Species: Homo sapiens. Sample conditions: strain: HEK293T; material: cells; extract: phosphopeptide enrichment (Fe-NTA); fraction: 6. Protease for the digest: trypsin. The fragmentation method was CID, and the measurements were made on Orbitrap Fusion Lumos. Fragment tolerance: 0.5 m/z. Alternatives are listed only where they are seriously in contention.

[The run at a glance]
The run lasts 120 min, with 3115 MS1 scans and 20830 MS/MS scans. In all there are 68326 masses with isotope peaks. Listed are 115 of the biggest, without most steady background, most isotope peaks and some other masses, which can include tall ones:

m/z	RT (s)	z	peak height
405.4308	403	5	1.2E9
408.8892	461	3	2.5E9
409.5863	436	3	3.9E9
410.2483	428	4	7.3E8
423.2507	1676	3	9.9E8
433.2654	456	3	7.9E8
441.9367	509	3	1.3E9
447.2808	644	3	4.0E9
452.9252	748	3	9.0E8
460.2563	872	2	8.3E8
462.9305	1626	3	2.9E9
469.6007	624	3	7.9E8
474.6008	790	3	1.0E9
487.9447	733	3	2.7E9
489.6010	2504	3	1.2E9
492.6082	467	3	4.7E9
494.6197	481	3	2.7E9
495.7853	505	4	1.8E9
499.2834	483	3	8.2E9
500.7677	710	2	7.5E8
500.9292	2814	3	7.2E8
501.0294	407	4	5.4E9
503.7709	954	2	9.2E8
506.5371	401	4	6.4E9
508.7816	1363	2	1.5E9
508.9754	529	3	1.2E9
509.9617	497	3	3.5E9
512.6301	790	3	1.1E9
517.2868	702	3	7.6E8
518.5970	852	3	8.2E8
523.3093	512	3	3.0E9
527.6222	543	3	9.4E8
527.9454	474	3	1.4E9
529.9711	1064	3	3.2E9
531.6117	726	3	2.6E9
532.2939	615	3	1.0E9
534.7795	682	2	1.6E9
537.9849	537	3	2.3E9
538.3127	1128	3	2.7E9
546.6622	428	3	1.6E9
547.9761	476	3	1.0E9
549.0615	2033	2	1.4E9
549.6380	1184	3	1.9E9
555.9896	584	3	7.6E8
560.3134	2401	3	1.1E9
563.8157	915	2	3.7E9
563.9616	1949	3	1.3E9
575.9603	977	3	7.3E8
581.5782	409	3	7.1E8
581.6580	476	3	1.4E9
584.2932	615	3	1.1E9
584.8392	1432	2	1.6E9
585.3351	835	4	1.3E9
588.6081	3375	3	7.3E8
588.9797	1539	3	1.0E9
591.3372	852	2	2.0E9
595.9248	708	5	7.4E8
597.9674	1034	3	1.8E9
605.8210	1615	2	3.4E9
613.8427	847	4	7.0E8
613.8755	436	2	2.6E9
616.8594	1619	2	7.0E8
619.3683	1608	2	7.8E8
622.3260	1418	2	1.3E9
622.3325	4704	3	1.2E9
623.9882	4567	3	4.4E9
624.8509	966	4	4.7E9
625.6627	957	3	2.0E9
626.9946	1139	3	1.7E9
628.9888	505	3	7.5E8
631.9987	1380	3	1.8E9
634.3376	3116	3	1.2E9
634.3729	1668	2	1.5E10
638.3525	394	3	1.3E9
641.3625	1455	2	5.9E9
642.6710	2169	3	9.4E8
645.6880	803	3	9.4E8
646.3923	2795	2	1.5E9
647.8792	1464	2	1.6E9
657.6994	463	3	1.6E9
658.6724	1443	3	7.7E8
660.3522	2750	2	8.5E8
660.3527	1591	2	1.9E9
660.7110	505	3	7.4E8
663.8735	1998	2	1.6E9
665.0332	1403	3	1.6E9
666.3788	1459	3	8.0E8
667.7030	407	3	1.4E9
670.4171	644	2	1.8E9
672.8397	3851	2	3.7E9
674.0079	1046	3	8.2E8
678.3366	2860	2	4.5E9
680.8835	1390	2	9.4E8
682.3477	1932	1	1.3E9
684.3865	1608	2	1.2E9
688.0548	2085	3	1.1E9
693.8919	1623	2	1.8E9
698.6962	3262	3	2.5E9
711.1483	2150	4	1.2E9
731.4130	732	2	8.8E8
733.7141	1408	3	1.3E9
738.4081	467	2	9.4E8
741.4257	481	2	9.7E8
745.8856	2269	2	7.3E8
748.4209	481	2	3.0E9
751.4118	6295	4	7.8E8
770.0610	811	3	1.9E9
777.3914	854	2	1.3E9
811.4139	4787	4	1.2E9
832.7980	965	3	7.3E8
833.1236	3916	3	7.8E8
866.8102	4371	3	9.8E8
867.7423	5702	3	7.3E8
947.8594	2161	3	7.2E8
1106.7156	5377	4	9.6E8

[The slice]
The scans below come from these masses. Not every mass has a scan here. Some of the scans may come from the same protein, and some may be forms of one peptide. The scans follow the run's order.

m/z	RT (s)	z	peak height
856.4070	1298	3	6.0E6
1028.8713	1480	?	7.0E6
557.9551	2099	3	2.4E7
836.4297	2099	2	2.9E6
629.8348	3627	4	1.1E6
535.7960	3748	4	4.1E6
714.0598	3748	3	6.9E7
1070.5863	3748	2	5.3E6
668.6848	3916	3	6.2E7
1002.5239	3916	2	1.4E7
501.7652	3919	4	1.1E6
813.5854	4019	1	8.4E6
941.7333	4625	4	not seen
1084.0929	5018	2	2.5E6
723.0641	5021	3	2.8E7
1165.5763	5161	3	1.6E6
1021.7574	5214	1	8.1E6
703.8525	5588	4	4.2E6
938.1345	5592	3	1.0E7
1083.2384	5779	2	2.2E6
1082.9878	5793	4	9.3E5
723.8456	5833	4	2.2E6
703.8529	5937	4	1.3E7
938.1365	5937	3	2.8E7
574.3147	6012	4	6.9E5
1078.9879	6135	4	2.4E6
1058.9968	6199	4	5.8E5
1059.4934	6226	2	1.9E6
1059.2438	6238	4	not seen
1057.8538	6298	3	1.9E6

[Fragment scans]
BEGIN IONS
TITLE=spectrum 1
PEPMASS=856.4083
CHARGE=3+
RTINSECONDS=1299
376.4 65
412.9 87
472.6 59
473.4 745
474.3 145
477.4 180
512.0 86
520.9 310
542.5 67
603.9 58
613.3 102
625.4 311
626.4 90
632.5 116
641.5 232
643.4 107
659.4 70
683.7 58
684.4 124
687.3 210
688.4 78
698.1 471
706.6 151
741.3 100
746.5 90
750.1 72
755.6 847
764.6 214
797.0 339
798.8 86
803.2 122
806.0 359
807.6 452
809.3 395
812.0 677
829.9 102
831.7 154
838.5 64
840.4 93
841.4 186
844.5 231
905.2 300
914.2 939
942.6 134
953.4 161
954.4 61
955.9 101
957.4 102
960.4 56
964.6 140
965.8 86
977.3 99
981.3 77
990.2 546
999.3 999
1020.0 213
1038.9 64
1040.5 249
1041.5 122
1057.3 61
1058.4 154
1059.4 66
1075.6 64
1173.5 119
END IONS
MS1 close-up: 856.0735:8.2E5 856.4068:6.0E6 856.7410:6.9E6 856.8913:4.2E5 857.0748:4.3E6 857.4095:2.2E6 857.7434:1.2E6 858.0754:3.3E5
Call: [TMT6plex]-TC[Carbamidomethyl]PVHESPSGIDTSETS[Phospho]PK[TMT6plex], 95%
Source protein: Isoform 3 of GON-4-like protein (GON4L, Q3T8J9-3) (or a close relative)
Ion assignments:
376.4,y1
412.9,b5++
473.4,y2
474.3,y2 M+1
477.4,b6++
520.9,b7++
603.9,b9-H2O++
632.5,b10-H2O++
641.5,b10++
643.4,y4-H3PO4
659.4,a4
687.3,b4
688.4,b4 M+1
698.1,b11++
741.3,y4
746.5,b12-H2O++ or y18+++
755.6,b12++
764.6,y12++
797.0,b13-H2O++
798.8,y13-H2O++
806.0,b13++
807.6,y13++
840.4,b14-H2O++
914.2,b15++
953.4,b6
954.4,b6 M+1
957.4,y6
960.4,y7-H3PO4
964.6,b16++
990.2,y16++ or y17-H3PO4++
999.3,b17-H3PO4++
1040.5,b7
1058.4,y7
1059.4,y7 M+1
1075.6,y8-H3PO4
1173.5,y8

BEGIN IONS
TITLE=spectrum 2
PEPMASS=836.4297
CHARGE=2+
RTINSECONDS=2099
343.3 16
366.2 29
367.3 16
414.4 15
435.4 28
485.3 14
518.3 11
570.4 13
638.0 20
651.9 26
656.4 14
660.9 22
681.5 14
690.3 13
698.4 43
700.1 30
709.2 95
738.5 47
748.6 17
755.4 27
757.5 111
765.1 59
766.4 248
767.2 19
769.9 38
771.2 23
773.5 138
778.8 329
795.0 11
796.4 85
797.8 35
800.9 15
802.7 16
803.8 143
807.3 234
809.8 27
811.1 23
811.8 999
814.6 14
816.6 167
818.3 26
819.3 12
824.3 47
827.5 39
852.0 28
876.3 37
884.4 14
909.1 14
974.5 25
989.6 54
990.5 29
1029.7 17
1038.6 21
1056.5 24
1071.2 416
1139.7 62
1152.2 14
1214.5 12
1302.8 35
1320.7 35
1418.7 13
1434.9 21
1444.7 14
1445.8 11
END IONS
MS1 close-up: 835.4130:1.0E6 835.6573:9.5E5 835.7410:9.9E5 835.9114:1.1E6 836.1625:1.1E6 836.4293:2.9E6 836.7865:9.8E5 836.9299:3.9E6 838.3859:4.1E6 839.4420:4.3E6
Call: [TMT6plex]-LAAGRPFNT[Phospho]YPR, 90%
Source protein: Serine/threonine-protein kinase PAK 4 (PAK4, O96013)
Ion assignments:
435.4,y3
518.3,y4-H3PO4
651.9,b10-H3PO4++
698.4,b5
827.5,parent-H2O++
876.3,y7-H3PO4
974.5,y7
1038.6,b8-H2O
1056.5,b8
1139.7,b9-H3PO4
1302.8,b10-H3PO4

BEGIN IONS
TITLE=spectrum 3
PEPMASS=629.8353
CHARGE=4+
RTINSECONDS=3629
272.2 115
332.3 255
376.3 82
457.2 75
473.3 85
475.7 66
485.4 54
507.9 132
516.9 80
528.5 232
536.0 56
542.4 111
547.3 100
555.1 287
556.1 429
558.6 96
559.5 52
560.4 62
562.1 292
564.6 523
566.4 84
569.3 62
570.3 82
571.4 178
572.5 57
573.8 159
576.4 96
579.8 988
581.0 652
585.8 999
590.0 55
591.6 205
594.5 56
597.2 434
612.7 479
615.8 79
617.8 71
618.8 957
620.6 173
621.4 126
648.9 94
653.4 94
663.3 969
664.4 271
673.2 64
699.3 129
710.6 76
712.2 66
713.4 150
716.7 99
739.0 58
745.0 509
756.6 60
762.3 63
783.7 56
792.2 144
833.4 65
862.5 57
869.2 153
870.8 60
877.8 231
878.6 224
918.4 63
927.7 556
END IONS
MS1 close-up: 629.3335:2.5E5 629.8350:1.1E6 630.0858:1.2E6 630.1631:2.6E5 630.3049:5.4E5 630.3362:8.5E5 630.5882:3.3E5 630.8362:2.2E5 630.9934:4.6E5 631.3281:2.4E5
Call: [TMT6plex]-DLLAEQQPHHLATAVPLT[Phospho]PR, 90%
Source protein: Endonuclease/exonuclease/phosphatase family domain-containing protein 1 (EEPD1, Q7L9B9)
Ion assignments:
272.2,y2
332.3,y5++
528.5,b12+++
566.4,y4
571.4,b3
572.5,b3 M+1
585.8,b14+++
618.8,b15+++
663.3,y5
756.6,b11++
762.3,y6
792.2,b12++
833.4,y7
869.2,b14-H2O++
877.8,b14++
927.7,b15++

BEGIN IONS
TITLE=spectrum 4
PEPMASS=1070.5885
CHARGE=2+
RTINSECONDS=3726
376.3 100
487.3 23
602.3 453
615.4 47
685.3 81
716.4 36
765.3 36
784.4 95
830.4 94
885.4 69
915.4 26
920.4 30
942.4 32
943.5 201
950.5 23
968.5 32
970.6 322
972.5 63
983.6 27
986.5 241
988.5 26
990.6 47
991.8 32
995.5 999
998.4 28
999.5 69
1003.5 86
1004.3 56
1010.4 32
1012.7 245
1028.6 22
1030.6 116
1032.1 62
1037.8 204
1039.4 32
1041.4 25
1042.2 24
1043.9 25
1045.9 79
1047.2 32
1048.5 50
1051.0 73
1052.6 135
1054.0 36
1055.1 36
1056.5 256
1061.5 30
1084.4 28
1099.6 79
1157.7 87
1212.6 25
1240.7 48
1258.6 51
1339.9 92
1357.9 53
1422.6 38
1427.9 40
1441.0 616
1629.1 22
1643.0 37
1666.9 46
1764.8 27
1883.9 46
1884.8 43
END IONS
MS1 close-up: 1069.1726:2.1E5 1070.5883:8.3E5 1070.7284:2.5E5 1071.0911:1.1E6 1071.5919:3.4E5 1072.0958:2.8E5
Call: [TMT6plex]-GISQTNLITTVT[Phospho]PEK[TMT6plex], 99%
Source protein: Isoform 2 of Band 4.1-like protein 3 (EPB41L3, Q9Y2J2-2) (or a close relative)
Ion assignments:
376.3,y1
602.3,y3
615.4,b4
685.3,y4-H3PO4
716.4,b5
765.3,y4-H2O
784.4,y5-H3PO4
830.4,b6
885.4,y6-H3PO4
943.5,b7
983.6,y6
986.5,y7-H3PO4
1028.6,a8
1056.5,b8
1061.5,parent-H2O++
1084.4,y7
1099.6,y8-H3PO4
1157.7,b9
1212.6,y9-H3PO4
1240.7,b10-H2O
1258.6,b10
1339.9,b11-H2O
1357.9,b11
1427.9,y11-H3PO4
1441.0,b12-H3PO4
1643.0,y13-H3PO4
1666.9,b14-H3PO4
1764.8,b14

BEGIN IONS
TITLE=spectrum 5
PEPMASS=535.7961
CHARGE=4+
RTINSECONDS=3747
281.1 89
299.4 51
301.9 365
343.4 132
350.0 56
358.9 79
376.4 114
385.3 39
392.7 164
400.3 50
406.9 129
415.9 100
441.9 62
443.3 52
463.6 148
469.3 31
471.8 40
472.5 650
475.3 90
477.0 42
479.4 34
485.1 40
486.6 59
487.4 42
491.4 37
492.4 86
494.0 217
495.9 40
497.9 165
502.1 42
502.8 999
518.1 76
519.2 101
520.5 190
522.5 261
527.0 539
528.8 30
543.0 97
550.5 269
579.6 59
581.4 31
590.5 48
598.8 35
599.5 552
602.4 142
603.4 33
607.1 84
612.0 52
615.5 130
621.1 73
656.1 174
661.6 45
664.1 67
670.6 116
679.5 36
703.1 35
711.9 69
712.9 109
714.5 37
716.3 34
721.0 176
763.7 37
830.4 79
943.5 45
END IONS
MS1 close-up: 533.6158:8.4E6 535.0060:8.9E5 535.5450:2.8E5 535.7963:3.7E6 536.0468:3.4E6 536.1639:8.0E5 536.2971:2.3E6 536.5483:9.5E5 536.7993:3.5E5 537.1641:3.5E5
The same neutral mass as scan 4, at another charge and at about the same time. Shared peaks include scan 4's b4, b6, b7, y1 and y3.
Call: [TMT6plex]-GISQTNLITTVT[Phospho]PEK[TMT6plex], 95%
Source protein: Isoform 2 of Band 4.1-like protein 3 (EPB41L3, Q9Y2J2-2) (or a close relative)
Ion assignments:
301.9,y3++
343.4,y4-H3PO4++
376.4,y1
400.3,b2
469.3,b3-H2O
472.5,b7++
492.4,y6++
494.0,y7-H3PO4++
543.0,y7++
550.5,y8-H3PO4++
599.5,y8++
602.4,y3
603.4,y3 M+1
607.1,y9-H3PO4++
615.5,b4
656.1,y9++
664.1,y10-H3PO4++
670.6,b11-H2O++
712.9,y10++
714.5,y11-H3PO4++
721.0,b12-H3PO4++
763.7,y11++
830.4,b6
943.5,b7

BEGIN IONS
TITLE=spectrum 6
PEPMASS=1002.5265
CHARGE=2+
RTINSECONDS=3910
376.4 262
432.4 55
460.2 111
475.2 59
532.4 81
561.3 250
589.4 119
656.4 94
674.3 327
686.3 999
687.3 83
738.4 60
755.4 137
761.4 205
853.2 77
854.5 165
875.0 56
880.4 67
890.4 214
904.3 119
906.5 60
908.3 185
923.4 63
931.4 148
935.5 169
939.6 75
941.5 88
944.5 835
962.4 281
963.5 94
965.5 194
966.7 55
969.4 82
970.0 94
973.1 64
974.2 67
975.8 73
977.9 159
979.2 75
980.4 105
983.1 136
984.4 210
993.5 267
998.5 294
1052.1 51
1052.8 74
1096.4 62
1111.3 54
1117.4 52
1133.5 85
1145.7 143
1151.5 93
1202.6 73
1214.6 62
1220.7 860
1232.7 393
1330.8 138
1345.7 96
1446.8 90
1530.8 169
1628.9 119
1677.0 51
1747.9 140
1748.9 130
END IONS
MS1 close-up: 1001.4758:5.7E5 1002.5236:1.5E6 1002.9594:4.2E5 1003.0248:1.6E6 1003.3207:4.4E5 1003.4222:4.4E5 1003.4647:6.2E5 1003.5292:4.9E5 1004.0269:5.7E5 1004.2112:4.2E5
Call: [TMT6plex]-TETISFGSVS[Phospho]PGGVK[TMT6plex], 99%
Source protein: Isoform 2 of Band 4.1-like protein 3 (EPB41L3, Q9Y2J2-2) (or a close relative)
Ion assignments:
376.4,y1
432.4,a2
460.2,b2
475.2,y2
532.4,y3
561.3,b3
589.4,y4
656.4,b4-H2O
674.3,b4
686.3,y5
687.3,y5 M+1
755.4,y6-H3PO4
761.4,b5
854.5,y7-H3PO4
880.4,a6
890.4,b6-H2O
908.3,b6
941.5,y8-H3PO4
965.5,b7
993.5,parent-H2O++
998.5,y9-H3PO4
1096.4,y9
1133.5,b9-H2O
1145.7,y10-H3PO4
1151.5,b9
1220.7,b10-H3PO4
1232.7,y11-H3PO4
1345.7,y12-H3PO4
1446.8,y13-H3PO4
1530.8,b14-H3PO4
1628.9,b14

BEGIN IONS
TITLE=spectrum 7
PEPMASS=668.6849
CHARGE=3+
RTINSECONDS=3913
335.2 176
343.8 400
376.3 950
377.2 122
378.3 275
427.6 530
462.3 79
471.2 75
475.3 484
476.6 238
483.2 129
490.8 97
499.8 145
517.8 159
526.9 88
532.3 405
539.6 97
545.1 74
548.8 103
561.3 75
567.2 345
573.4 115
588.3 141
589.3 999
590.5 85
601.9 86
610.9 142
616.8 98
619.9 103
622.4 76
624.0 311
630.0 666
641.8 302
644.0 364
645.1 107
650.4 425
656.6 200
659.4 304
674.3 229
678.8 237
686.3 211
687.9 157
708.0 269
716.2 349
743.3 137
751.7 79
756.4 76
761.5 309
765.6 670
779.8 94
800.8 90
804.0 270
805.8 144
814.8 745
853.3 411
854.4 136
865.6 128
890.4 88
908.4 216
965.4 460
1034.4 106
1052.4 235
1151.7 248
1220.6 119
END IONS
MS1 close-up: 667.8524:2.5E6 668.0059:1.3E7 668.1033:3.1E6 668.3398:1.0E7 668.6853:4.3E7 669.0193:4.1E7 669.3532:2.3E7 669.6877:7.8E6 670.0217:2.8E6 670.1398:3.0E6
The same neutral mass as scan 6, at another charge and at about the same time. The peaks in common include scan 6's b6, b7, b9, y1, y2, y3, y4 and y5.
Call: [TMT6plex]-TETISFGSVS[Phospho]PGGVK[TMT6plex], 99%
Source protein: Isoform 2 of Band 4.1-like protein 3 (EPB41L3, Q9Y2J2-2) (or a close relative)
Ion assignments:
343.8,y5++
376.3,y1
377.2,y1 M+1
378.3,y6-H3PO4++
471.2,y8-H3PO4++
475.3,y2
476.6,y7++
483.2,b7++
499.8,y9-H3PO4++
517.8,b8-H2O++
526.9,b8++
532.3,y3
548.8,y9++
561.3,b3
567.2,b9-H2O++
573.4,y10-H3PO4++
589.3,y4
610.9,b10-H3PO4++
616.8,y11-H3PO4++
622.4,y10++
659.4,b11-H3PO4++
674.3,b4
686.3,y5
687.9,b12-H3PO4++
716.2,b13-H3PO4++
756.4,b13-H2O++
761.5,b5
765.6,b13++
805.8,b14-H2O++
814.8,b14++
853.3,y6
854.4,y6 M+1
890.4,b6-H2O
908.4,b6
965.4,b7
1052.4,b8
1151.7,b9
1220.6,b10-H3PO4

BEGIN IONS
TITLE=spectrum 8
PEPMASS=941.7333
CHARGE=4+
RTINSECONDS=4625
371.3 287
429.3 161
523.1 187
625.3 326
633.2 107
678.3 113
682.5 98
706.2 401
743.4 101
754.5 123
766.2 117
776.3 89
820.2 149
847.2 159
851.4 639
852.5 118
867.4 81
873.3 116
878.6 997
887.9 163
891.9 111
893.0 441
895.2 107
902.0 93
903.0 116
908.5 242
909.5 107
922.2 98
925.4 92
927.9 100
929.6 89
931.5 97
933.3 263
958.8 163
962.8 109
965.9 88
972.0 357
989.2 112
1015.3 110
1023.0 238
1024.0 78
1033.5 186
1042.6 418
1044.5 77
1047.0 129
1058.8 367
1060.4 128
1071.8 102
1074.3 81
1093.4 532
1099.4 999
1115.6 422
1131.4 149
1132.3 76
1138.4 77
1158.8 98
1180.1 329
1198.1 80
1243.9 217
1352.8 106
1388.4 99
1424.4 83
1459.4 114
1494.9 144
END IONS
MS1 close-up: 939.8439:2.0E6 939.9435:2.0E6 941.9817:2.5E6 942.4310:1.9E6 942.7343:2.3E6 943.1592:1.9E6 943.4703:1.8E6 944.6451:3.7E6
Call: [TMT6plex]-AGAPVPEPPK[TMT6plex]EEQQQALEQFAAAAAHST[Phospho]PVR, 70%; or [TMT6plex]-AGAPVPEPPK[TMT6plex]EEQQQALEQFAAAAAHS[Phospho]TPVR, 30%
Source protein: Isoform 2 of Band 4.1-like protein 3 (EPB41L3, Q9Y2J2-2) (or a close relative)
Ion assignments (best match):
371.3,y3
429.3,b3
625.3,b5
678.3,y6-H3PO4
776.3,y6
847.2,y7
851.4,b7
852.5,b7 M+1
895.2,b13++
972.0,y24+++
989.2,y9
1023.0,b15++
1033.5,y11-H3PO4
1042.6,b26+++
1058.8,b16++
1060.4,y10
1071.8,b27+++
1099.4,b28-H3PO4+++
1115.6,b17++
1131.4,y11
1132.3,y11 M+1
1180.1,b18++
1243.9,b19++
1352.8,b21++
1388.4,b22++
1459.4,b24++
1494.9,b25++

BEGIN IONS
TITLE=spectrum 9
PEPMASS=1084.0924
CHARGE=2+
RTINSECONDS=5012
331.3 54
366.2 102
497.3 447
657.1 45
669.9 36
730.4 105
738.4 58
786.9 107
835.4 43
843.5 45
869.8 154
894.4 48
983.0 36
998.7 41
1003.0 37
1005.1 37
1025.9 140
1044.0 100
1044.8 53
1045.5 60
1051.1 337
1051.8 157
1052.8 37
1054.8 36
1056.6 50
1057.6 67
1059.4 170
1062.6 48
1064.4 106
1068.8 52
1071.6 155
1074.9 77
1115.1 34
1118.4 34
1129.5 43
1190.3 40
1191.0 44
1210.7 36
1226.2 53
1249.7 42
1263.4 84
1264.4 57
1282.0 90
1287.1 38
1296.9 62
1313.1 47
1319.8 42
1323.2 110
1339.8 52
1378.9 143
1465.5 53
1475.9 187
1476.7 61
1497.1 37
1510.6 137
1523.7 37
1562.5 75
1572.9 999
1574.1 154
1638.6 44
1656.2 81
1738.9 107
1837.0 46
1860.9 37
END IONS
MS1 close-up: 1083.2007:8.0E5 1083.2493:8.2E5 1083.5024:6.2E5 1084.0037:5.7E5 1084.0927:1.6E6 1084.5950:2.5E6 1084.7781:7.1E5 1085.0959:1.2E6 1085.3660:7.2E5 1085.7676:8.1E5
Call: [TMT6plex]-TPS[Phospho]PPPPIPEDIALGK[TMT6plex], 98%
Source protein: Zinc finger CCCH domain-containing protein 13 (ZC3H13, Q5T200)
Ion assignments:
331.3,b1
497.3,b3-H3PO4
730.4,y5
738.4,y12++
786.9,y13++
998.7,b8-H3PO4
1071.6,y8
1282.0,y10
1339.8,b11-H3PO4
1378.9,y11
1475.9,y12
1476.7,y12 M+1
1523.7,b13-H3PO4
1572.9,y13
1574.1,y13 M+1
1738.9,y15-H3PO4
1837.0,y15

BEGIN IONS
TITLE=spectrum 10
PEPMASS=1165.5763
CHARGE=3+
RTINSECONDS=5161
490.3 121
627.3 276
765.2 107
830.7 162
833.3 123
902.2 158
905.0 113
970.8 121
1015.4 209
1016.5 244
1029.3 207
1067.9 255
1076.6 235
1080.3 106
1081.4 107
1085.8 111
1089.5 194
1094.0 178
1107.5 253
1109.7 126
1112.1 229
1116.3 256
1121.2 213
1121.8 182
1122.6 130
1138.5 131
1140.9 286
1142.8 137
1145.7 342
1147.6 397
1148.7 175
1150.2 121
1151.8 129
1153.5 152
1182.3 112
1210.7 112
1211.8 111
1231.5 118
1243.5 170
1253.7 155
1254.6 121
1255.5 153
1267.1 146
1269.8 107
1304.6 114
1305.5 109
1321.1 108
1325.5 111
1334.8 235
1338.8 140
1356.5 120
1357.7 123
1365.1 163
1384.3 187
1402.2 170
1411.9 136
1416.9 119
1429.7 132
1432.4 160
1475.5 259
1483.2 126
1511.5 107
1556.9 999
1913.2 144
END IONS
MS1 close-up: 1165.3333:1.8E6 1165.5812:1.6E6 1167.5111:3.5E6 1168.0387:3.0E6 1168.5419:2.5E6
Call: none found

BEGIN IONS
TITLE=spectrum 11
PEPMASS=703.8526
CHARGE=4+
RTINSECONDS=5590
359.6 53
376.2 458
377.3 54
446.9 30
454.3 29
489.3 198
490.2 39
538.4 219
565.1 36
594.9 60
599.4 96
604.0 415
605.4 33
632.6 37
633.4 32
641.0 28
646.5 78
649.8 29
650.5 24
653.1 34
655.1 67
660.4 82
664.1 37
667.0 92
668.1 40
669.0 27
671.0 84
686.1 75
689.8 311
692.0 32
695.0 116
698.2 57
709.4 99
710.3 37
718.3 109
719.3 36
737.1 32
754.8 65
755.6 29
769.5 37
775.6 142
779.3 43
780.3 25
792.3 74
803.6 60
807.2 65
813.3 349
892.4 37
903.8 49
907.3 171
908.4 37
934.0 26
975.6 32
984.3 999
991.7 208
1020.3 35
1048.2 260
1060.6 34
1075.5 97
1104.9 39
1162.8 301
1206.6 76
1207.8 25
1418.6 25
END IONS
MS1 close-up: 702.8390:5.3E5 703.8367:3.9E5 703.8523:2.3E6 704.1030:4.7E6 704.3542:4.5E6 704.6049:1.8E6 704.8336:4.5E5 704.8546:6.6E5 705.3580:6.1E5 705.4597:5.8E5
Call: [TMT6plex]-GYLTDLNS[Phospho]MIPTHGGDINDIK[TMT6plex], 98%
Source protein: Pre-mRNA-processing factor 6 (PRPF6, O94906)
Ion assignments:
376.2,y1
377.3,y1 M+1
489.3,y2
490.2,y2 M+1
538.4,b8-H3PO4++
599.4,y9++
649.8,y10++
660.4,b10-H3PO4++
689.8,y11-NH3++ or y11-H2O++
698.2,y11++
709.4,b10++
718.3,y4
719.3,y4 M+1
754.8,y12++
779.3,b5
780.3,b5 M+1
892.4,b6
903.8,y14++
934.0,b15++
991.7,b16++
1048.2,b17++
1060.6,y8
1075.5,b8-H3PO4 or y17++
1104.9,b18++
1162.8,b19++
1206.6,b9-H3PO4
1207.8,b9-H3PO4 M+1

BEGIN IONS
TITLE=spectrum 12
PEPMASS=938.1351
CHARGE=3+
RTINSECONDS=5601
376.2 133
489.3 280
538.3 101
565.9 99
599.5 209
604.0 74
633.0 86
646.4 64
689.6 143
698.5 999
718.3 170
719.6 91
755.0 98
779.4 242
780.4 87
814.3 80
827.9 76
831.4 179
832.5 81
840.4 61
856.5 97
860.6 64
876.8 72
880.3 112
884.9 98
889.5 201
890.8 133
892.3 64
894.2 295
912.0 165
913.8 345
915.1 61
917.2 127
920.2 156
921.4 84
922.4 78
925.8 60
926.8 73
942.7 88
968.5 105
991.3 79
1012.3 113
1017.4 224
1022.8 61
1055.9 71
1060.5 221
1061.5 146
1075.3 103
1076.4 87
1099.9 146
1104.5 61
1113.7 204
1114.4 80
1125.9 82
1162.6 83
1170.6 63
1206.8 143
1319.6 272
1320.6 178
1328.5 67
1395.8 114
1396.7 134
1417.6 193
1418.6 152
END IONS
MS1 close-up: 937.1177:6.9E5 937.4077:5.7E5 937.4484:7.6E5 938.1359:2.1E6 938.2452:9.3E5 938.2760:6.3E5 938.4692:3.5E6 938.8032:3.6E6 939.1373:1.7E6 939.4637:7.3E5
The same neutral mass as scan 11, at another charge and at about the same time. Shared peaks include scan 11's b16++, b19++, y1, y2, y8, y9++, y11++ and y12++.
Call: [TMT6plex]-GYLTDLNS[Phospho]MIPTHGGDINDIK[TMT6plex], 99%
Source protein: Pre-mRNA-processing factor 6 (PRPF6, O94906)
Ion assignments:
376.2,y1
489.3,y2
599.5,y9++
646.4,b4-H2O
698.5,y11++
718.3,y4 or y18-H3PO4+++
755.0,y12++
779.4,b5
780.4,b5 M+1
827.9,b13-H3PO4++
831.4,y5
832.5,y5 M+1
856.5,b14-H3PO4++
876.8,b13++
884.9,b15-H3PO4++
912.0,y15-H3PO4++
942.7,b16-H3PO4++
968.5,y16-H3PO4++
991.3,b16++
1017.4,y16++
1055.9,b18-H3PO4++
1060.5,y8
1061.5,y8 M+1
1075.3,y17++
1113.7,b19-H3PO4++
1125.9,y18++
1162.6,b19++
1319.6,b10-H3PO4
1320.6,b10-H3PO4 M+1
1395.8,y11
1417.6,b10
1418.6,b10 M+1

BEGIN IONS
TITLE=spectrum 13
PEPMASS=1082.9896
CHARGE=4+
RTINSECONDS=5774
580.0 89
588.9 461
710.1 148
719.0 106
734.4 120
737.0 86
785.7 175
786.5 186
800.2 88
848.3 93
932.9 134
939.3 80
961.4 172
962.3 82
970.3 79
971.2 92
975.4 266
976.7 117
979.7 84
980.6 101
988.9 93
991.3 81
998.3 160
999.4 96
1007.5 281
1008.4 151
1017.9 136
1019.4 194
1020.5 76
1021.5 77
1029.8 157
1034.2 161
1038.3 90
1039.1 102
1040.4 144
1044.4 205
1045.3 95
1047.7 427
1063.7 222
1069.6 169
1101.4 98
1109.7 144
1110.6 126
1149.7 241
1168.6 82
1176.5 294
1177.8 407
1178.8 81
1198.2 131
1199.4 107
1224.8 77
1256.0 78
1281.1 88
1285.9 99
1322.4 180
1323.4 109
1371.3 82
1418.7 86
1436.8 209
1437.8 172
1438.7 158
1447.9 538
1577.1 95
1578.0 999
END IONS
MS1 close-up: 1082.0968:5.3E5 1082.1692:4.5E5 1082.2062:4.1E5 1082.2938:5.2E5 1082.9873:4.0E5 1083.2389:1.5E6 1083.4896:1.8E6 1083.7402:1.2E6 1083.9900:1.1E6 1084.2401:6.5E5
Call: [TMT6plex]-QTQFGGLNTPYPGGLNTPYPGGMT[Phospho]PGLM[Oxidation]T[Phospho]PGTGELDMR, 40%; or [TMT6plex]-QTQFGGLNTPYPGGLNT[Phospho]PYPGGMTPGLM[Oxidation]T[Phospho]PGTGELDMR, 25%; or [TMT6plex]-QTQFGGLNTPYPGGLNTPYPGGM[Oxidation]T[Phospho]PGLMT[Phospho]PGTGELDMR, 5%; or [TMT6plex]-QTQFGGLNTPYPGGLNTPYPGGMT[Phospho]PGLM[Oxidation]TPGT[Phospho]GELDMR, 5%
Source protein: Pre-mRNA-processing factor 6 (PRPF6, O94906), if the peptide is right
Ion assignments (best match):
588.9,b9++
734.4,b4
848.3,b6
961.4,b7
962.3,b7 M+1
970.3,y17++
975.4,y9
1047.7,y19++
1109.7,b19-H2O++
1176.5,b9
1177.8,y21++
1371.3,b24-H2O++
1418.7,b11-H2O
1436.8,b11
1437.8,b11 M+1
1577.1,y29++
1578.0,b28-H2O++

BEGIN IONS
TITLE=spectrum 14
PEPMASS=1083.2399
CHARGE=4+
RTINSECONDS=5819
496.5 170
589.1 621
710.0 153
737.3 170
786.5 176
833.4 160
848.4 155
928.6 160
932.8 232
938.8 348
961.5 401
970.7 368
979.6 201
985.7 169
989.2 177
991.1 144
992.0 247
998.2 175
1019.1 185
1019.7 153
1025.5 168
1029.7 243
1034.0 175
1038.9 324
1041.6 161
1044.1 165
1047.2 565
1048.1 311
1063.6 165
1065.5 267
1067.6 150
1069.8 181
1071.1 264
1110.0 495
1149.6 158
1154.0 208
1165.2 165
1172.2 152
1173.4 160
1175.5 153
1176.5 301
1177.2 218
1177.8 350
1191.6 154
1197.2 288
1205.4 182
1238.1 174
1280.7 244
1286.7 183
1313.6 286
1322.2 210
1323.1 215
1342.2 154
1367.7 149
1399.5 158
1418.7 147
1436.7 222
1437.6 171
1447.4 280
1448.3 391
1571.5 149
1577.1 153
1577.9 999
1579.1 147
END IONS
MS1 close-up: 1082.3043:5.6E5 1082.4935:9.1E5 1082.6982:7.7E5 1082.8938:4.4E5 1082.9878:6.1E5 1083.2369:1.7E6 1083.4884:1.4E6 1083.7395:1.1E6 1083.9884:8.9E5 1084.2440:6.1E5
Call: [TMT6plex]-QTQFGGLNTPYPGGLNTPYPGGMT[Phospho]PGLMT[Phospho]PGTGELDM[Oxidation]R at M+1, 25%; or [TMT6plex]-QTQFGGLNTPYPGGLNTPYPGGMT[Phospho]PGLMTPGT[Phospho]GELDM[Oxidation]R at M+1, 15%; or [TMT6plex]-QTQFGGLNTPYPGGLNT[Phospho]PYPGGMTPGLMT[Phospho]PGTGELDM[Oxidation]R at M+1, 10%; or [TMT6plex]-QTQFGGLNTPYPGGLNT[Phospho]PYPGGMTPGLMTPGT[Phospho]GELDM[Oxidation]R at M+1, 5%
Source protein: Pre-mRNA-processing factor 6 (PRPF6, O94906), if the peptide is right
Ion assignments (best match):
737.3,y13++ or y14-H3PO4++
848.4,b6
961.5,b7
970.7,y17++
1047.2,y19++
1172.2,y10
1176.5,b9
1177.8,y21++
1205.4,y11-H3PO4
1280.7,b23-H2O++
1399.5,y12-NH3
1418.7,b11-H2O
1436.7,b11
1437.6,b11 M+1
1447.4,y27++
1448.3,b26-H2O++
1577.1,y29++

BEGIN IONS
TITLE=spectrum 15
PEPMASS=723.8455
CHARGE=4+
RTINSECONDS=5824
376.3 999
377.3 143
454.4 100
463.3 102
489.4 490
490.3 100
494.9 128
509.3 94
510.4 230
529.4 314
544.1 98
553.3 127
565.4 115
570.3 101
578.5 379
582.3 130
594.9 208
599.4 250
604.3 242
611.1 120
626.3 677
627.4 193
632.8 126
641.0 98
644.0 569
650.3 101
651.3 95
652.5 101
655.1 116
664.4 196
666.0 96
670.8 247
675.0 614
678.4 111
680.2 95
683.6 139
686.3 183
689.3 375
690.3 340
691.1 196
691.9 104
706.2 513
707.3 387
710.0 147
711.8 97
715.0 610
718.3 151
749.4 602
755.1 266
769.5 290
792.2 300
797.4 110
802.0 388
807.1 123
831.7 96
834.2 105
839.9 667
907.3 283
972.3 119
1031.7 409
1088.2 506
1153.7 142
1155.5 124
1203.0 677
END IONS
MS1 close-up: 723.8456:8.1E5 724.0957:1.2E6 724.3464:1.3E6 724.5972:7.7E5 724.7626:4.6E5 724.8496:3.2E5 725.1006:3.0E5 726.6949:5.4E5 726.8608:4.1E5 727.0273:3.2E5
Compared with scan 12, this peptide measures about 79.97 Da heavier. Shared peaks include that scan's y1, y2, y9++ and y12++. Shifted by that mass, divided by the ion's charge: that scan's b16++ to 1031.7, b19++ to 1203.0.
Call: [TMT6plex]-GYLT[Phospho]DLNS[Phospho]MIPTHGGDINDIK[TMT6plex], 60%; or [TMT6plex]-GY[Phospho]LT[Phospho]DLNSMIPTHGGDINDIK[TMT6plex], 20%; or [TMT6plex]-GY[Phospho]LTDLNS[Phospho]MIPTHGGDINDIK[TMT6plex], 10%
Source protein: Pre-mRNA-processing factor 6 (PRPF6, O94906)
Ion assignments (best match):
376.3,y1
377.3,y1 M+1
489.4,y2
490.3,y2 M+1
599.4,y9++
604.3,y3
641.0,y10-H2O++ or y15+++
650.3,y10++
718.3,y4
749.4,b10++
755.1,y12++
972.3,b6
1031.7,b16++
1088.2,b17++
1153.7,b19-H3PO4++
1155.5,b8-H3PO4
1203.0,b19++

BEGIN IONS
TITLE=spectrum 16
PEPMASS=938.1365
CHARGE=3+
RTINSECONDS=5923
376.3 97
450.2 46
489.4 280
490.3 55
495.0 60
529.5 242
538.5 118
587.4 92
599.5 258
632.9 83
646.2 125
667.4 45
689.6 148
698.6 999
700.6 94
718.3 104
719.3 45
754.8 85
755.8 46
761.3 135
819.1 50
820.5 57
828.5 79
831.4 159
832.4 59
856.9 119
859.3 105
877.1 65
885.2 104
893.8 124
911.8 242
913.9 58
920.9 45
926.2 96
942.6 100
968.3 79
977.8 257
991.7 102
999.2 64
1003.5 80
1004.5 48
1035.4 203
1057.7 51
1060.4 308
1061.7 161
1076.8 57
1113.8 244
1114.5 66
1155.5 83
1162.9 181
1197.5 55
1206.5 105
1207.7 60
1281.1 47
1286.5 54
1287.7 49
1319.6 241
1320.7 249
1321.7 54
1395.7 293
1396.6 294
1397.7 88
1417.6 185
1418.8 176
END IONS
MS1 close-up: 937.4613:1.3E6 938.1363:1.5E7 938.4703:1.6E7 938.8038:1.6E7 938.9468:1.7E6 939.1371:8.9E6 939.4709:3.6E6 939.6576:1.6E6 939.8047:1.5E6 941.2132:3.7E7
Same precursor as scan 12, but 5 min later. A modification may sit on another residue here, which would move the fragments between the two sites. Recurring here: that scan's y1, y2, y5, y8, y9++, y11, y11++ and y12++.
Call: [TMT6plex]-GYLT[Phospho]DLNSMIPTHGGDINDIK[TMT6plex], 98%
Source protein: Pre-mRNA-processing factor 6 (PRPF6, O94906)
Ion assignments:
376.3,y1
450.2,b2
489.4,y2
490.3,y2 M+1
587.4,b8++ or y3-NH3
599.5,y9++
646.2,b4-H3PO4 or y16-H2O+++
698.6,y11++
718.3,y4
719.3,y4 M+1
754.8,y12++
761.3,b5-H3PO4
820.5,y13++
831.4,y5
832.4,y5 M+1
859.3,b5
877.1,b13++
885.2,b15-H3PO4++
920.9,y15++
942.6,b16-H3PO4++
977.8,y16++
991.7,b16++
999.2,b17-H3PO4++
1003.5,y7
1004.5,y7 M+1
1035.4,y17++
1060.4,y8
1076.8,y18-H3PO4++
1113.8,b19-H3PO4++
1155.5,b8-H2O
1162.9,b19++
1197.5,y9
1206.5,b9-H3PO4
1207.7,b9-H3PO4 M+1
1286.5,b9-H2O
1319.6,b10-H3PO4
1320.7,b10-H3PO4 M+1
1395.7,y11
1396.6,y11 M+1
1417.6,b10

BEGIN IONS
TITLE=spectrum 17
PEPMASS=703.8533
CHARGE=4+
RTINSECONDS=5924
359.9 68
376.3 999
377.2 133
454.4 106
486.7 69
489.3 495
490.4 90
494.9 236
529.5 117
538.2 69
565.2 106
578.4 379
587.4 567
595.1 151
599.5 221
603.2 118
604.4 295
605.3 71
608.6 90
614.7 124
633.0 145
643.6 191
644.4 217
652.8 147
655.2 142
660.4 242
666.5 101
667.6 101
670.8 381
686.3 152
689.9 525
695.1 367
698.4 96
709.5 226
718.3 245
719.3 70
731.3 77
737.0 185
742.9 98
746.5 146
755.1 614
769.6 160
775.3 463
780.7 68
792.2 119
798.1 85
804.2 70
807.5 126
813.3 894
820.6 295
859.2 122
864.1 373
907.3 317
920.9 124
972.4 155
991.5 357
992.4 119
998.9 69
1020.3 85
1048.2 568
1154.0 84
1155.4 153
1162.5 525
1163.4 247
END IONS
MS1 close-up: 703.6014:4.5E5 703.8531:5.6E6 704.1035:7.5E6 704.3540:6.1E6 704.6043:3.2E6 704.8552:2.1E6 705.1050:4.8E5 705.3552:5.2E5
The same neutral mass as scan 12, at another charge, but 5 min later. A modification may sit on another residue here, which would move the fragments between the two sites. Shared peaks include that scan's b16++, b19++, y1, y2, y9++, y11++ and y12++.
Call: [TMT6plex]-GY[Phospho]LTDLNSMIPTHGGDINDIK[TMT6plex], 60%; or [TMT6plex]-GYLT[Phospho]DLNSMIPTHGGDINDIK[TMT6plex], 40%
Source protein: Pre-mRNA-processing factor 6 (PRPF6, O94906)
Ion assignments (best match):
359.9,y4++
376.3,y1
377.2,y1 M+1
486.7,b6++
489.3,y2
490.4,y2 M+1
587.4,b8++ or y3-NH3
599.5,y9++
604.4,y3
605.3,y3 M+1
698.4,y11++
709.5,b10++
718.3,y4
719.3,y4 M+1
755.1,y12++
820.6,y13++
864.1,y14++
920.9,y15++
972.4,b6
991.5,b16++
1048.2,b17++
1155.4,b8-H2O
1162.5,b19++

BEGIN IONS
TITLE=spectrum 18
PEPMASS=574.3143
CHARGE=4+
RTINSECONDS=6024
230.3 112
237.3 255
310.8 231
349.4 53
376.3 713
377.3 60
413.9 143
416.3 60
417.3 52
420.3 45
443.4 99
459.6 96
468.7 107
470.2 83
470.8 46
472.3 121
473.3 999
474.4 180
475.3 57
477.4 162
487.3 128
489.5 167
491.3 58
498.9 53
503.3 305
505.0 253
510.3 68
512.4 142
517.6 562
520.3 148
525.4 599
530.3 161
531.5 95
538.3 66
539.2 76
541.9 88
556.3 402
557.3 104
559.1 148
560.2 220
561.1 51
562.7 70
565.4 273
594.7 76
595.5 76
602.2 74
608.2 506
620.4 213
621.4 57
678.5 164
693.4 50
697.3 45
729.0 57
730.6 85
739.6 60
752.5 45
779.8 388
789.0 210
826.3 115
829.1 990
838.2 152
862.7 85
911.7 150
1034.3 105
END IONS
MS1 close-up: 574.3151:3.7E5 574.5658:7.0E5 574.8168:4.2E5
Call: [TMT6plex]-LEPQELS[Phospho]PLSATVFPK[TMT6plex], 90%
Source protein: Isoform 3 of GON-4-like protein (GON4L, Q3T8J9-3) (or a close relative)
Ion assignments:
310.8,y3++
376.3,y1
377.3,y1 M+1
472.3,b2
473.3,y2
474.4,y2 M+1
594.7,y9++
620.4,y3
621.4,y3 M+1
678.5,y10++
693.4,b10-H2O++
697.3,b4
729.0,b11-H2O++
739.6,b12-H3PO4++
826.3,b5
829.1,b13-H2O++
838.2,b13++
862.7,b14-H3PO4++

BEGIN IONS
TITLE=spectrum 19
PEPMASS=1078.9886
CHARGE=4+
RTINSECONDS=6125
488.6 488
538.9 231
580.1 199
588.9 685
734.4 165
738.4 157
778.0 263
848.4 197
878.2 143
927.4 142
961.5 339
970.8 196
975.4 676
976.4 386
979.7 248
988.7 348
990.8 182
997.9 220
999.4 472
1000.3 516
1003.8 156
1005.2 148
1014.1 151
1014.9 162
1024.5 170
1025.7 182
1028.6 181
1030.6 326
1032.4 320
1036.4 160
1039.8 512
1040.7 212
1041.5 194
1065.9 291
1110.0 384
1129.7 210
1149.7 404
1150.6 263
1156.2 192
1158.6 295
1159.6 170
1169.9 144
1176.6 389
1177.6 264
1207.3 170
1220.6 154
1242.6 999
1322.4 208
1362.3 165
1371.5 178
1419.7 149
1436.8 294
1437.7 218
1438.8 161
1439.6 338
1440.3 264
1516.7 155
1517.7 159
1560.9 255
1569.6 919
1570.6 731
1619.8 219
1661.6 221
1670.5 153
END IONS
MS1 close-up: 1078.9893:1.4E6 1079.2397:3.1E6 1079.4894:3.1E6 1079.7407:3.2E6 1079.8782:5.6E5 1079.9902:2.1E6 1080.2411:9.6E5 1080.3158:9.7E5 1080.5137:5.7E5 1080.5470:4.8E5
Call: [TMT6plex]-QTQFGGLNTPYPGGLNT[Phospho]PYPGGMTPGLMT[Phospho]PGTGELDMR, 45%; or [TMT6plex]-QTQFGGLNTPYPGGLNTPYPGGMT[Phospho]PGLMT[Phospho]PGTGELDMR, 30%; or [TMT6plex]-QTQFGGLNTPYPGGLNTPY[Phospho]PGGMTPGLMT[Phospho]PGTGELDMR, 5%; or [TMT6plex]-QTQFGGLNTPYPGGLNT[Phospho]PYPGGMT[Phospho]PGLMTPGTGELDMR, 5%
Source protein: Pre-mRNA-processing factor 6 (PRPF6, O94906)
Ion assignments (best match):
588.9,b9++
734.4,b4
778.0,y14++
848.4,b6
878.2,y8
961.5,b7
975.4,y9
976.4,y9 M+1
999.4,y19++
1110.0,b19-H3PO4++
1129.7,y21++
1149.7,b19-H2O++
1156.2,y10
1158.6,b19++ or b9-H2O
1176.6,b9
1177.6,b9 M+1
1207.3,b20++
1362.3,y25++
1419.7,b11-NH3 or b25-H2O++
1436.8,b11
1437.7,b11 M+1
1439.6,y27++
1516.7,b12-NH3
1517.7,b12-NH3 M+1
1569.6,y29++
1619.8,y30++ or a14

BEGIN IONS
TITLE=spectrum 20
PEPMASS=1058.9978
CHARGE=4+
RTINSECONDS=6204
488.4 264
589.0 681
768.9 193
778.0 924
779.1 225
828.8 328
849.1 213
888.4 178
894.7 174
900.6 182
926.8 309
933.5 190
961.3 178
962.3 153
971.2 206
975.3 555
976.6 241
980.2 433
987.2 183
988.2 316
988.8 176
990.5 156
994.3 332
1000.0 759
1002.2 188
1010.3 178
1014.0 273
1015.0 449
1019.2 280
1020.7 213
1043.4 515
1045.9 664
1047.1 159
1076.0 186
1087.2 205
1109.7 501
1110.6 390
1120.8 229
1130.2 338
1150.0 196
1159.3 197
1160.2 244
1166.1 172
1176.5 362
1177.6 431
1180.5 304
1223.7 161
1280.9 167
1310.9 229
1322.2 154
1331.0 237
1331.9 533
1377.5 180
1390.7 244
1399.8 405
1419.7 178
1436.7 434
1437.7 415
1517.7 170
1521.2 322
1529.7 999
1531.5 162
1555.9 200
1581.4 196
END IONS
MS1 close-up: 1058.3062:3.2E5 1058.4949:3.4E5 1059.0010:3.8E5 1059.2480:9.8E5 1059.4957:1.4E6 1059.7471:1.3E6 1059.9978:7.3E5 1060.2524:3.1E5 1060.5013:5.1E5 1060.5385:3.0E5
Call: [TMT6plex]-QTQFGGLNTPYPGGLNTPYPGGMTPGLMT[Phospho]PGTGELDMR, 30%; or [TMT6plex]-QTQFGGLNTPYPGGLNTPYPGGMT[Phospho]PGLMTPGTGELDMR, 10%; or [TMT6plex]-QTQFGGLNTPYPGGLNT[Phospho]PYPGGMTPGLMTPGTGELDMR, 10%; or [TMT6plex]-QTQFGGLNTPYPGGLNTPY[Phospho]PGGMTPGLMTPGTGELDMR, 5%
Source protein: Pre-mRNA-processing factor 6 (PRPF6, O94906), if the peptide is right
Ion assignments (best match):
488.4,y9++
778.0,y14++
933.5,a7
961.3,b7
975.3,y9
990.5,y19-H2O++
1109.7,b19-H2O++
1176.5,b9
1180.5,y22++
1322.2,y25++
1419.7,b11-NH3
1436.7,b11
1437.7,b11 M+1

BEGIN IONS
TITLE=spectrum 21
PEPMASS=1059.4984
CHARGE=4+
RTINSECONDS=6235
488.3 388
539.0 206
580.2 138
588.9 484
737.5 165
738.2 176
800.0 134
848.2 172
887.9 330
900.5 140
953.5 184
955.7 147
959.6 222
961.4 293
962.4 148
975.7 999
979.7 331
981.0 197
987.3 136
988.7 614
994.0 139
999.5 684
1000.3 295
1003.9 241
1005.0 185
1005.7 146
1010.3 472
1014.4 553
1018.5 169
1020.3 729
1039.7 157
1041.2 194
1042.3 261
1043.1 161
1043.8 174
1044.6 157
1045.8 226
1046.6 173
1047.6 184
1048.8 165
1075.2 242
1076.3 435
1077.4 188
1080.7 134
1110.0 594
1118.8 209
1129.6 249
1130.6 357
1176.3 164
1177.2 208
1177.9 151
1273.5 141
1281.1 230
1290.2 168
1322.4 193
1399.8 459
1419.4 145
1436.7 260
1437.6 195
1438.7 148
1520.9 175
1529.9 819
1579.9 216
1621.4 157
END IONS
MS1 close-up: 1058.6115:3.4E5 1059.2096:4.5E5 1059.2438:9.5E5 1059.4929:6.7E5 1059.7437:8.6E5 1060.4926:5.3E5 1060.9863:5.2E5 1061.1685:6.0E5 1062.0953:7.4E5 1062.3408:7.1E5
Call: [TMT6plex]-QTQFGGLNTPYPGGLNTPYPGGMT[Phospho]PGLMTPGTGELDMR at M+2, 55%; or [TMT6plex]-QTQFGGLNTPYPGGLNTPY[Phospho]PGGMTPGLMTPGTGELDMR at M+2, 10%; or [TMT6plex]-QTQFGGLNTPYPGGLNT[Phospho]PYPGGMTPGLMTPGTGELDMR at M+2, 5%; or [TMT6plex]-QTQFGGLNTPYPGGLNTPYPGGMTPGLMT[Phospho]PGTGELDMR at M+2, 5%
Source protein: Pre-mRNA-processing factor 6 (PRPF6, O94906), if the peptide is right
Ion assignments (best match):
488.3,y9++
588.9,b9++
848.2,b6
961.4,b7
962.4,b7 M+1
988.7,b17++
999.5,y19++
1076.3,y10
1077.4,y10 M+1
1080.7,y21-H3PO4++ or y20++
1118.8,b19++
1129.6,y21++
1273.5,b10
1322.4,y25++
1436.7,b11
1437.6,b11 M+1
1579.9,y30++

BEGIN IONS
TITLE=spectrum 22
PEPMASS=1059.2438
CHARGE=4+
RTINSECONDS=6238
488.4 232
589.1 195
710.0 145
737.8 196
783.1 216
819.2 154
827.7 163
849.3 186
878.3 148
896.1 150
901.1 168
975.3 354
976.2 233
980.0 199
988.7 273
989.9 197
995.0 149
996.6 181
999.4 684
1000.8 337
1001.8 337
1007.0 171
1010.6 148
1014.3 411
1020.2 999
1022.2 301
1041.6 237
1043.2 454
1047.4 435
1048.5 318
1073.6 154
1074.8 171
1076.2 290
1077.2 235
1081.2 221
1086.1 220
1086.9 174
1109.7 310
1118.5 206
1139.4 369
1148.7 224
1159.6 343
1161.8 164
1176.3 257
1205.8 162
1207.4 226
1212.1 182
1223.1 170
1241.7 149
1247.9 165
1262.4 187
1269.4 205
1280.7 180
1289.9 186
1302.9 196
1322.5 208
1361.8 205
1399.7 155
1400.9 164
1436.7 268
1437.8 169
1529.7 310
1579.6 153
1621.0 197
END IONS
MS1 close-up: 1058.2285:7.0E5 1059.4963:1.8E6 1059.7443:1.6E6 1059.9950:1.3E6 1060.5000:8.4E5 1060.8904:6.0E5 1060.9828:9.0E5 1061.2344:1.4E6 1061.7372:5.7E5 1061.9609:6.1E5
Call: [TMT6plex]-QTQFGGLNTPYPGGLNTPYPGGMT[Phospho]PGLMTPGTGELDMR at M+1, 75%; or [TMT6plex]-QTQFGGLNTPYPGGLN[Deamidated]TPYPGGMT[Phospho]PGLMTPGTGELDMR, 5%
Source protein: Pre-mRNA-processing factor 6 (PRPF6, O94906), if the peptide is right
Ion assignments (best match):
737.8,y14++
878.3,y8
975.3,y9
976.2,y9 M+1
999.4,y19++
1047.4,a8
1109.7,b19-H2O++
1118.5,b19++
1207.4,y11
1280.7,b23-H2O++
1289.9,b23++
1322.5,y25++
1436.7,b11
1437.8,b11 M+1
1579.6,y30++ or b28++

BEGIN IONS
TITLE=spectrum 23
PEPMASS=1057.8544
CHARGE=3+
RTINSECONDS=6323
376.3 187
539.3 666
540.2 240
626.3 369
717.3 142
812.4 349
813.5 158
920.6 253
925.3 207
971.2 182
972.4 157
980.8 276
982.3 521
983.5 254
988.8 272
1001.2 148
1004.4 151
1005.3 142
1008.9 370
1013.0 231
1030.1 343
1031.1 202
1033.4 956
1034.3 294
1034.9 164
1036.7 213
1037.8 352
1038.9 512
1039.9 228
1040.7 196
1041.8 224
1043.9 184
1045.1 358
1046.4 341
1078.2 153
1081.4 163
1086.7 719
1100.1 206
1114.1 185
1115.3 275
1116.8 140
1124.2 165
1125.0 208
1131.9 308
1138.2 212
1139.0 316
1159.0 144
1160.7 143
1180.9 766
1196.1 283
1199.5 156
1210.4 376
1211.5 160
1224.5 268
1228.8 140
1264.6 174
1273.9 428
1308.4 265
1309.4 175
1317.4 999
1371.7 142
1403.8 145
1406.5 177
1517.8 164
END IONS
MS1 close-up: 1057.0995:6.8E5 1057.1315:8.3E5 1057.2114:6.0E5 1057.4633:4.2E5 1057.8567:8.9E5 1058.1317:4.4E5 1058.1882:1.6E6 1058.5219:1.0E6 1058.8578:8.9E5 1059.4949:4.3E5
Call: [TMT6plex]-ASS[Phospho]DGPAGEEPVAGQEALTLGLWSGPLPR, 45%; or [TMT6plex]-AS[Phospho]SDGPAGEEPVAGQEALTLGLWSGPLPR, 45%
Source protein: Ribonucleases P/MRP protein subunit POP1 (POP1, Q99575)
Ion assignments (best match):
539.3,y5
540.2,y5 M+1
626.3,y6
812.4,y7
813.5,y7 M+1
1030.1,b19-H2O++
1038.9,b19++
1046.4,y20++ or b20-H3PO4++
1081.4,b9
1086.7,b20-H2O++
1124.2,b21++
1139.0,y22++
1180.9,b22++
1210.4,b10
1211.5,b10 M+1
1224.5,b23-H3PO4++
1264.6,b23-H2O++
1273.9,b23++
1317.4,b24++
1406.5,b12

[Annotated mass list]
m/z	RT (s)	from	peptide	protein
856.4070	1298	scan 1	[TMT6plex]-TC[Carbamidomethyl]PVHESPSGIDTSETS[Phospho]PK[TMT6plex]	GON4L (or a close relative)
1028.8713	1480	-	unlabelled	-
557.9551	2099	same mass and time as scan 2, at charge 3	[TMT6plex]-LAAGRPFNT[Phospho]YPR	PAK4
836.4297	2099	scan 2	[TMT6plex]-LAAGRPFNT[Phospho]YPR	PAK4
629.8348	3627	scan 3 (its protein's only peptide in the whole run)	[TMT6plex]-DLLAEQQPHHLATAVPLT[Phospho]PR	EEPD1 (rests on one peptide)
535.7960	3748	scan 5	[TMT6plex]-GISQTNLITTVT[Phospho]PEK[TMT6plex]	EPB41L3 (or a close relative)
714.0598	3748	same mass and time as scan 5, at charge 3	[TMT6plex]-GISQTNLITTVT[Phospho]PEK[TMT6plex]	EPB41L3 (or a close relative)
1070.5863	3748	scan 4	[TMT6plex]-GISQTNLITTVT[Phospho]PEK[TMT6plex]	EPB41L3 (or a close relative)
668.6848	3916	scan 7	[TMT6plex]-TETISFGSVS[Phospho]PGGVK[TMT6plex]	EPB41L3 (or a close relative)
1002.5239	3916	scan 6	[TMT6plex]-TETISFGSVS[Phospho]PGGVK[TMT6plex]	EPB41L3 (or a close relative)
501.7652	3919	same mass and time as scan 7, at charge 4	[TMT6plex]-TETISFGSVS[Phospho]PGGVK[TMT6plex]	EPB41L3 (or a close relative)
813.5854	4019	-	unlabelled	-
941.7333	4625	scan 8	[TMT6plex]-AGAPVPEPPK[TMT6plex]EEQQQALEQFAAAAAHST[Phospho]PVR (site uncertain)	EPB41L3 (or a close relative)
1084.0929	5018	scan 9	[TMT6plex]-TPS[Phospho]PPPPIPEDIALGK[TMT6plex]	ZC3H13
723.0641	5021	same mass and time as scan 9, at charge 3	[TMT6plex]-TPS[Phospho]PPPPIPEDIALGK[TMT6plex]	ZC3H13
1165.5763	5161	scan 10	unlabelled	-
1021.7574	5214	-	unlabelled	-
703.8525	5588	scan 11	[TMT6plex]-GYLTDLNS[Phospho]MIPTHGGDINDIK[TMT6plex]	PRPF6
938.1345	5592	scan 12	[TMT6plex]-GYLTDLNS[Phospho]MIPTHGGDINDIK[TMT6plex]	PRPF6
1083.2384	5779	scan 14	[TMT6plex]-QTQFGGLNTPYPGGLNTPYPGGMT[Phospho]PGLMT[Phospho]PGTGELDM[Oxidation]R at M+1 (only a guess)	PRPF6, if the peptide is right
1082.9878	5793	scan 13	[TMT6plex]-QTQFGGLNTPYPGGLNTPYPGGMT[Phospho]PGLM[Oxidation]T[Phospho]PGTGELDMR (only a guess)	PRPF6, if the peptide is right
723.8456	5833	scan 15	[TMT6plex]-GYLT[Phospho]DLNS[Phospho]MIPTHGGDINDIK[TMT6plex] (site uncertain)	PRPF6
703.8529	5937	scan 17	[TMT6plex]-GY[Phospho]LTDLNSMIPTHGGDINDIK[TMT6plex] (site uncertain)	PRPF6
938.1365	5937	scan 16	[TMT6plex]-GYLT[Phospho]DLNSMIPTHGGDINDIK[TMT6plex]	PRPF6
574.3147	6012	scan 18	[TMT6plex]-LEPQELS[Phospho]PLSATVFPK[TMT6plex]	GON4L (or a close relative)
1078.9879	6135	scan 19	[TMT6plex]-QTQFGGLNTPYPGGLNT[Phospho]PYPGGMTPGLMT[Phospho]PGTGELDMR (site uncertain)	PRPF6
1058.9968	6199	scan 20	[TMT6plex]-QTQFGGLNTPYPGGLNTPYPGGMTPGLMT[Phospho]PGTGELDMR (only a guess)	PRPF6, if the peptide is right
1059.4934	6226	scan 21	[TMT6plex]-QTQFGGLNTPYPGGLNTPYPGGMT[Phospho]PGLMTPGTGELDMR at M+2 (uncertain)	PRPF6, if the peptide is right
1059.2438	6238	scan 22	[TMT6plex]-QTQFGGLNTPYPGGLNTPYPGGMT[Phospho]PGLMTPGTGELDMR at M+1 (uncertain)	PRPF6, if the peptide is right
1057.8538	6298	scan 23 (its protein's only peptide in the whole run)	[TMT6plex]-ASS[Phospho]DGPAGEEPVAGQEALTLGLWSGPLPR (site uncertain)	POP1 (rests on one peptide)

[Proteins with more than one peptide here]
- Scans 1 and 18: 2 peptides of Isoform 3 of GON-4-like protein (GON4L, Q3T8J9-3). These scans cover residues 1249-1264 and 2090-2108 of its 2240 residues. Each could also come from a close relative.
- Scans 4, 5, 6, 7 and 8: 3 peptides of Isoform 2 of Band 4.1-like protein 3 (EPB41L3, Q9Y2J2-2). These scans cover residues 29-59, 476-490 and 731-745 of its 865 residues. Each could also come from a close relative.
- Scans 11, 12, 15, 16, 17 and 19: 2 peptides of Pre-mRNA-processing factor 6 (PRPF6, O94906). These scans cover residues 204-241 and 272-292 of its 941 residues. Scans 13, 14, 20, 21 and 22 may belong here too.